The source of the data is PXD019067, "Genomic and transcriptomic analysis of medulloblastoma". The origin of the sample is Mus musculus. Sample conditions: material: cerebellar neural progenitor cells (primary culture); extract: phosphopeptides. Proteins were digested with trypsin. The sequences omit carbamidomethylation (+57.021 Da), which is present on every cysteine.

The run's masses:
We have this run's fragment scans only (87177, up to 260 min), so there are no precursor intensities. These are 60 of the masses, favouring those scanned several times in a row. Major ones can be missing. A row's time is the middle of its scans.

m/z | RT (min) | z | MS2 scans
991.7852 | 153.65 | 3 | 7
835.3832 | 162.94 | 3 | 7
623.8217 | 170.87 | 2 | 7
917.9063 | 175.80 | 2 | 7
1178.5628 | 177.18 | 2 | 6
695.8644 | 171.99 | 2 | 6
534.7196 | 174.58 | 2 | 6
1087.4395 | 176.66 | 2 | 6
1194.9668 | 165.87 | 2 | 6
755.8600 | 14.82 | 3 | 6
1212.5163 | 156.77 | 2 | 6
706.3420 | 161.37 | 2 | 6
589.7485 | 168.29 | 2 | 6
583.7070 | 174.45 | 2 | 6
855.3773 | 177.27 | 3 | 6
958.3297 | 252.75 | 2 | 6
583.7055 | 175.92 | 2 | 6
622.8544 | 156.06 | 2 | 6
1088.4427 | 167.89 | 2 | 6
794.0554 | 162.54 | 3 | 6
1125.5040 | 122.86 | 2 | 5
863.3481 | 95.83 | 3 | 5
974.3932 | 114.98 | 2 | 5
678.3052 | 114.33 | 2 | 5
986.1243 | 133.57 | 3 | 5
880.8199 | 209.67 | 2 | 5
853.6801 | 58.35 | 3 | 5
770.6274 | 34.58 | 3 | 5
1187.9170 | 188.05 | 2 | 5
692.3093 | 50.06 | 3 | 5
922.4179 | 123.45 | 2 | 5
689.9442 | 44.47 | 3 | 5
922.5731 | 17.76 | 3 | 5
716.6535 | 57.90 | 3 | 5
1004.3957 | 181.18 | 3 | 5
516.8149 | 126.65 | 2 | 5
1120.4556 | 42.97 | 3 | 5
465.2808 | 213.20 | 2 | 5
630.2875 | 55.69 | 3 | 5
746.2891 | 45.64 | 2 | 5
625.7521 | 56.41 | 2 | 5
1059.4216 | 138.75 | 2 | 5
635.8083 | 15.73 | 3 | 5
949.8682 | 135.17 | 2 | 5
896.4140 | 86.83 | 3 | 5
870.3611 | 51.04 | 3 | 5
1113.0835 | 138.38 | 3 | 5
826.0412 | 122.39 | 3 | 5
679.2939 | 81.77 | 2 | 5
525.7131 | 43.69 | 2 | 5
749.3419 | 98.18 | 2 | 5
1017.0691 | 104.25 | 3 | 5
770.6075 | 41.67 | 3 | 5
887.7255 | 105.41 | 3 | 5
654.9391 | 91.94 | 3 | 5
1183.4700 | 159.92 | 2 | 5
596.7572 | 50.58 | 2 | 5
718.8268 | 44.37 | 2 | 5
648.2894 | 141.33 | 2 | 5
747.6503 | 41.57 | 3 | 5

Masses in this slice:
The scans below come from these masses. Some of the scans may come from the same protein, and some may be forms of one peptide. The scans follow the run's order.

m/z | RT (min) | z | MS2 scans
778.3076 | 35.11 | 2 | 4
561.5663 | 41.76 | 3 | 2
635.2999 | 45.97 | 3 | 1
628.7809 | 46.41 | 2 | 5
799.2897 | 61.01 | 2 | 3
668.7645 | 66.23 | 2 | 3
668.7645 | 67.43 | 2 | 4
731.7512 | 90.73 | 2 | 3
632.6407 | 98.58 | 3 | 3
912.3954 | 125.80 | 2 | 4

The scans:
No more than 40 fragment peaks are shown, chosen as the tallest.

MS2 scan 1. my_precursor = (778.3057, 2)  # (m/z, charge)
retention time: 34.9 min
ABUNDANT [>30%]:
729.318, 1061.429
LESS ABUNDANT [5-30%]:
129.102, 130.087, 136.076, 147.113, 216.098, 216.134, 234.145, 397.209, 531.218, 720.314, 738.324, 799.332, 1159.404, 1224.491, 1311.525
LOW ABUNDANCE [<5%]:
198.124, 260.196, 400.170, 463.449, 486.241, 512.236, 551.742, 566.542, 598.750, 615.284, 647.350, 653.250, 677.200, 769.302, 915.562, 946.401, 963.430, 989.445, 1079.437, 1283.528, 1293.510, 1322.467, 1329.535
Proposed peptide: SQNREDS[Phospho]FDYSK (secure, 99%)
Fragment ions: {"147.113": "y1+", "234.145": "y2+", "397.209": "y3+", "512.236": "y4+", "216.098": "b2+", "486.241": "b4+", "615.284": "b5+", "1159.404": "b9+", "1322.467": "b10+", "129.102": "y1-H2O+", "130.087": "y1-NH3+", "216.134": "y2-H2O+", "799.332": "b7-H3PO4+", "400.170": "b7-H3PO4++", "946.401": "b8-H3PO4+", "1061.429": "b9-H3PO4+", "531.218": "b9-H3PO4++", "1224.491": "b10-H3PO4+", "1311.525": "b11-H3PO4+", "729.318": "precursor-H3PO4++", "769.302": "precursor-H2O++", "136.076": "imm(Y)"}

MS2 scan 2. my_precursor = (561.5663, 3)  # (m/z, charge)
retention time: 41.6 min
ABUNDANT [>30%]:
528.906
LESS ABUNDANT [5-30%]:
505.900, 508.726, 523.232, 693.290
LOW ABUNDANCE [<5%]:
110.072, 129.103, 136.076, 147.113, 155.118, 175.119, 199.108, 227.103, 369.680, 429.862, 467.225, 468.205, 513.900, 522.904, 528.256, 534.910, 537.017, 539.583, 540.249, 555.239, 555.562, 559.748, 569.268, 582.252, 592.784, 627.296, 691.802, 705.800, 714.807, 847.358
Proposed peptide: S[Phospho]IDRDYDRDYER (probable, 90%)
Fragment ions: {"175.119": "y1+", "467.225": "y3+", "582.252": "y4+", "369.680": "y5++", "508.726": "y7++", "429.862": "y9+++", "468.205": "y10+++", "505.900": "y11+++", "693.290": "y10-NH3++", "569.268": "b5-H3PO4+", "847.358": "b7-H3PO4+", "559.748": "b9-H3PO4++", "705.800": "b11-H3PO4++", "528.906": "precursor-H3PO4+++", "555.562": "precursor-H2O+++", "136.076": "imm(Y)"}

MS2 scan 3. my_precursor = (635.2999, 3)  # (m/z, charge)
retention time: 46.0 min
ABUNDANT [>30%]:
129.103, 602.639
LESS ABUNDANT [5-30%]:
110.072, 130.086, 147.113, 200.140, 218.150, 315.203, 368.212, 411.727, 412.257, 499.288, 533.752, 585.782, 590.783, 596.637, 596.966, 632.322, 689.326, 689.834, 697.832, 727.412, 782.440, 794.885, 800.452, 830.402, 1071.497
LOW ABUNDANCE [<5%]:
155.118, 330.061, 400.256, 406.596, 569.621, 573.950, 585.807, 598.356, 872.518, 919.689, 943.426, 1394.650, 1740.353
Proposed peptide: KAEVDGS[Phospho]LSDSHVSPPAK (uncertain, 50%) or KAEVDGSLS[Phospho]DSHVSPPAK (uncertain, 50%)
Same sequence; the site is what is uncertain.
Fragment ions (top candidate): {"147.113": "y1+", "218.150": "y2+", "315.203": "y3+", "412.257": "y4+", "499.288": "y5+", "598.356": "y6+", "368.212": "y7++", "411.727": "y8++", "200.140": "b2+", "129.103": "y1-H2O+", "130.086": "y1-NH3+", "632.322": "y13-H3PO4++", "689.834": "y14-H3PO4++", "1071.497": "b11-H3PO4+", "1394.650": "b14-H3PO4+", "697.832": "b14-H3PO4++", "794.885": "b16-H3PO4++", "830.402": "b17-H3PO4++", "602.639": "precursor-H3PO4+++", "110.072": "imm(H)"}

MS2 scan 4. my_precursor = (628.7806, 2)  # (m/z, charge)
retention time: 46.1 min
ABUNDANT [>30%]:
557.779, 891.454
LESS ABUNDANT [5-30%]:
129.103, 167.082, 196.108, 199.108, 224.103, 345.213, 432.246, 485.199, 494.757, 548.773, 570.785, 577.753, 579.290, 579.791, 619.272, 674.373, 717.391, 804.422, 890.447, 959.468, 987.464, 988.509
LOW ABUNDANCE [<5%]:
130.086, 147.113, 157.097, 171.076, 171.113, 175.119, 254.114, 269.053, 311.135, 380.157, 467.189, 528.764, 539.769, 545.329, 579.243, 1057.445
Proposed peptide: TS[Phospho]PSSSPASLSR (favoured, 75%) or T[Phospho]SPSSSPASLSR (outside chance, 15%)
Same sequence; the site is what is uncertain.
Fragment ions (top candidate): {"175.119": "y1+", "717.391": "y7+", "804.422": "y8+", "891.454": "y9+", "988.509": "y10+", "494.757": "y10++", "269.053": "b2+", "171.076": "b2-H3PO4+", "579.791": "precursor-H3PO4++"}
Likely interfering peptide: TPS[Phospho]SEEISPTK/2 at m/z 628.28, with y1+ 147.113, b2+ 199.108, y3+ 345.213, y4+ 432.246, y5+ 545.329, y6+ 674.373, y8+ 890.447, y9+ 1057.445

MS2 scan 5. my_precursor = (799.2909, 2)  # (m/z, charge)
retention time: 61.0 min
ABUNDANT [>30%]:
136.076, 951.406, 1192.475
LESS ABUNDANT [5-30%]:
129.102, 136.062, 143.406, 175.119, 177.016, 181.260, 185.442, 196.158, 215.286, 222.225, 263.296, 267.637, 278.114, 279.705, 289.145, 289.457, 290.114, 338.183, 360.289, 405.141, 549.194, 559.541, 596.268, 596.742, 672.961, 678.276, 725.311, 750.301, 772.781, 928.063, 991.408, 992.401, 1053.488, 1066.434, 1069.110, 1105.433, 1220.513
Proposed peptide: GSYGS[Phospho]DPEEEEYR (secure, 99%)
Fragment ions: {"175.119": "y1+", "338.183": "y2+", "596.268": "y4+", "725.311": "y5+", "951.406": "y7+", "1066.434": "y8+", "1192.475": "y10-H3PO4+", "596.742": "y10-H3PO4++", "678.276": "y11-H3PO4++", "290.114": "b3-H2O+", "549.194": "b6-H3PO4+", "750.301": "precursor-H3PO4++", "136.076": "imm(Y)"}

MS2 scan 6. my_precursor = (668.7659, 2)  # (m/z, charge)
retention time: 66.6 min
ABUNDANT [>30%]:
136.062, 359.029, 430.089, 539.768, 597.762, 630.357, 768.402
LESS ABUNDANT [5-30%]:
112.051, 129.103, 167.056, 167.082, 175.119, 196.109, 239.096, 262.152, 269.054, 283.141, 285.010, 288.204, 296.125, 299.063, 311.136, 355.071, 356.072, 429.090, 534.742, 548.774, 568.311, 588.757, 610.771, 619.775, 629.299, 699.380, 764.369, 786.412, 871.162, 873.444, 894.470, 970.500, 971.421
Proposed peptide: TS[Phospho]PSSS[Phospho]PASLSR (probable, 85%) or T[Phospho]SPSSS[Phospho]PASLSR (outside chance, 10%)
Same sequence; the site is what is uncertain.
Fragment ions (top candidate): {"175.119": "y1+", "262.152": "y2+", "630.357": "y6+", "971.421": "y9+", "534.742": "y10++", "269.054": "b2+", "699.380": "y7-H3PO4+", "786.412": "y8-H3PO4+", "873.444": "y9-H3PO4+", "970.500": "y10-H3PO4+", "619.775": "precursor-H3PO4++"}

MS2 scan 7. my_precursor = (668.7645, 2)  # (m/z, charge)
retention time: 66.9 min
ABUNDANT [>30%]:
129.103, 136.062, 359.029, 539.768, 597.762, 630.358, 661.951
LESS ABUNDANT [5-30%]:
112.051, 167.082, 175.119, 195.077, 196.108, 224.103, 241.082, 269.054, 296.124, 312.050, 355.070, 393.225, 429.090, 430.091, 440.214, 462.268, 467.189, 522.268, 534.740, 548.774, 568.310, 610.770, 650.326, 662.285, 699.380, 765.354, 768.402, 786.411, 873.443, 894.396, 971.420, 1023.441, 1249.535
The same precursor as scan 6 and at about the same time. The peaks in common include that scan's b2+, y1+, y6+, y9+ and y10++.
Proposed peptide: TS[Phospho]PSSS[Phospho]PASLSR (probable, 85%) or T[Phospho]SPSSS[Phospho]PASLSR (outside chance, 10%)
Same sequence; the site is what is uncertain.
Fragment ions (top candidate): {"175.119": "y1+", "462.268": "y4+", "630.358": "y6+", "971.420": "y9+", "534.740": "y10++", "269.054": "b2+", "699.380": "y7-H3PO4+", "786.411": "y8-H3PO4+", "873.443": "y9-H3PO4+"}

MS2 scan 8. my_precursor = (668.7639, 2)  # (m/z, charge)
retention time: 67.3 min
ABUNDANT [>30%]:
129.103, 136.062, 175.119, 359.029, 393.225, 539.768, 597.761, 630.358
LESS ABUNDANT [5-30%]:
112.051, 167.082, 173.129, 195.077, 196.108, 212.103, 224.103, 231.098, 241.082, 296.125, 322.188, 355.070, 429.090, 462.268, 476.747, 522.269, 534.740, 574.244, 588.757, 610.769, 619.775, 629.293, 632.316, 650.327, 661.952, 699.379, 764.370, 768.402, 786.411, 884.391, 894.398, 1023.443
The same precursor as scan 7 and at about the same time. Recurring here: that scan's y1+, y4+, y6+ and y10++.
Proposed peptide: TS[Phospho]PSSS[Phospho]PASLSR (probable, 85%) or T[Phospho]SPSSS[Phospho]PASLSR (outside chance, 10%)
Same sequence; the site is what is uncertain.
Fragment ions (top candidate): {"175.119": "y1+", "462.268": "y4+", "630.358": "y6+", "884.391": "y8+", "534.740": "y10++", "699.379": "y7-H3PO4+", "786.411": "y8-H3PO4+", "619.775": "precursor-H3PO4++"}

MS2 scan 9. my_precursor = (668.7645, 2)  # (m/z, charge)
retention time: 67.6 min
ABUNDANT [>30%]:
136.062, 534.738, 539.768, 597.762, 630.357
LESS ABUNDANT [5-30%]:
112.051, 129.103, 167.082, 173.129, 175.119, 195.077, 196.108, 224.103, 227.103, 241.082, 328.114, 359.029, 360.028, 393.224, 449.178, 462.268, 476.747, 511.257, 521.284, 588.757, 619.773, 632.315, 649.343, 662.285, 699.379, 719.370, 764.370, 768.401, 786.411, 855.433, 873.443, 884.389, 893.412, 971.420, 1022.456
Same precursor as scan 7. The peaks in common include scan 7's y1+, y4+, y6+, y9+ and y10++.
Proposed peptide: TS[Phospho]PSSS[Phospho]PASLSR (favoured, 80%) or T[Phospho]SPSSS[Phospho]PASLSR (outside chance, 15%)
Same sequence; the site is what is uncertain.
Fragment ions (top candidate): {"175.119": "y1+", "462.268": "y4+", "630.357": "y6+", "884.389": "y8+", "971.420": "y9+", "534.738": "y10++", "699.379": "y7-H3PO4+", "786.411": "y8-H3PO4+", "873.443": "y9-H3PO4+", "619.773": "precursor-H3PO4++"}

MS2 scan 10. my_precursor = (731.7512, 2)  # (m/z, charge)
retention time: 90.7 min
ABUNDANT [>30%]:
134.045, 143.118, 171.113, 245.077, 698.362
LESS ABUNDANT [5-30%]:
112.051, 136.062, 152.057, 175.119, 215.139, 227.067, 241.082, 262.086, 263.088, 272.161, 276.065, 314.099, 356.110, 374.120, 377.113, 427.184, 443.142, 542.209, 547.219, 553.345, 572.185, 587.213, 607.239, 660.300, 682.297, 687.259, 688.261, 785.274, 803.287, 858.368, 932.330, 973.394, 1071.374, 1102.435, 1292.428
Proposed peptide: AVTCDIS[Phospho]EDEED (secure, 99%)
Fragment ions: {"134.045": "y1+", "263.088": "y2+", "171.113": "b2+", "272.161": "b3+", "547.219": "b5+", "660.300": "b6+", "1071.374": "b9+", "245.077": "y2-H2O+", "374.120": "y3-H2O+", "858.368": "b8-H3PO4+", "973.394": "b9-H3PO4+", "1102.435": "b10-H3PO4+", "143.118": "a2+", "262.086": "int. TC", "276.065": "int. CD", "377.113": "int. TCD"}

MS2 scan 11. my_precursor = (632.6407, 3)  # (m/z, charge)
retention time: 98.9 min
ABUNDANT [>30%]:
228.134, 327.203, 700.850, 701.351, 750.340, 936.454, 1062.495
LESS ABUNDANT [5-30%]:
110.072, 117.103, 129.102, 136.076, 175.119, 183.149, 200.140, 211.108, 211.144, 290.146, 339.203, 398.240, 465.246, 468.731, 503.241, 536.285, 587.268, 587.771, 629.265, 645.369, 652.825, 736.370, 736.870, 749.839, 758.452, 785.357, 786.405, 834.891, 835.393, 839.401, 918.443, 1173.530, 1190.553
Proposed peptide: VQVAPLQGS[Phospho]PPLSHDDR (secure, 99%)
Fragment ions: {"175.119": "y1+", "290.146": "y2+", "629.265": "y5+", "839.401": "y7+", "936.454": "y8+", "468.731": "y8++", "749.839": "y13++", "785.357": "y14++", "834.891": "y15++", "228.134": "b2+", "327.203": "b3+", "398.240": "b4+", "918.443": "y8-H2O+", "503.241": "y9-H3PO4++", "1062.495": "y10-H3PO4+", "1190.553": "y11-H3PO4+", "700.850": "y13-H3PO4++", "736.370": "y14-H3PO4++", "211.108": "b2-NH3+", "200.140": "a2+", "183.149": "int. PL-CO", "211.144": "int. PL", "339.203": "int. PLQ", "110.072": "imm(H)", "701.351": "y13-H3PO4++ isotope", "736.870": "y14-H3PO4++ isotope", "750.340": "y13++ isotope", "835.393": "y15++ isotope"}

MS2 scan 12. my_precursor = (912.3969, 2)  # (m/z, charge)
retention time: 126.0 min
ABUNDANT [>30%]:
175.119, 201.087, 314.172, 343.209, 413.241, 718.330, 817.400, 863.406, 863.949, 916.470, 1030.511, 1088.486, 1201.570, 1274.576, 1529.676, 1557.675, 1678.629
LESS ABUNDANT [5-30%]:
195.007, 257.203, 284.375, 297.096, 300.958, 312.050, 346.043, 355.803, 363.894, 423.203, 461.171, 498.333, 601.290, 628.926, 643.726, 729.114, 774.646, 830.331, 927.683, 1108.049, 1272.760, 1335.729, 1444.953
Proposed peptide: VPS[Phospho]WEDNVVCSQPAR (secure, 99%)
Fragment ions: {"175.119": "y1+", "343.209": "y3+", "718.330": "y6+", "817.400": "y7+", "916.470": "y8+", "1030.511": "y9+", "1274.576": "y11+", "1529.676": "y13-H3PO4+", "863.406": "precursor-H3PO4++"}

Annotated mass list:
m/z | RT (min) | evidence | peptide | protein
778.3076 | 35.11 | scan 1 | SQNREDS[Phospho]FDYSK | Tjp2
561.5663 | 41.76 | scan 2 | S[Phospho]IDRDYDRDYER | Tjp2
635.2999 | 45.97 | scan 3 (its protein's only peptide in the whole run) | KAEVDGS[Phospho]LSDSHVSPPAK (site uncertain) | Atad2b (rests on one peptide)
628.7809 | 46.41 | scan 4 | TS[Phospho]PSSSPASLSR (site uncertain) | Pcyt1a
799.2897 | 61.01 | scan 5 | GSYGS[Phospho]DPEEEEYR | Tjp2
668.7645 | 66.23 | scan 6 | TS[Phospho]PSSS[Phospho]PASLSR (site uncertain) | Pcyt1a
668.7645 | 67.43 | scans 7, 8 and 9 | TS[Phospho]PSSS[Phospho]PASLSR (site uncertain) | Pcyt1a
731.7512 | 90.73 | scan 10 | AVTCDIS[Phospho]EDEED | Pcyt1a
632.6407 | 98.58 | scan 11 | VQVAPLQGS[Phospho]PPLSHDDR | Tjp2
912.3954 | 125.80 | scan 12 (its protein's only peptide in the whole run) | VPS[Phospho]WEDNVVCSQPAR | Tax1bp1 (rests on one peptide)

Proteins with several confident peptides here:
- Scans 1, 2, 5 and 11: 4 peptides of Tight junction protein 2 (Tjp2, Q9Z0U1). These scans cover residues 99-115, 213-224, 982-993 and 1132-1144 of its 1167 residues.
- Scans 4, 6, 7, 8, 9 and 10: 2 peptides of Choline-phosphate cytidylyltransferase A (Pcyt1a, P49586). These scans cover residues 342-353 and 356-367 of its 367 residues.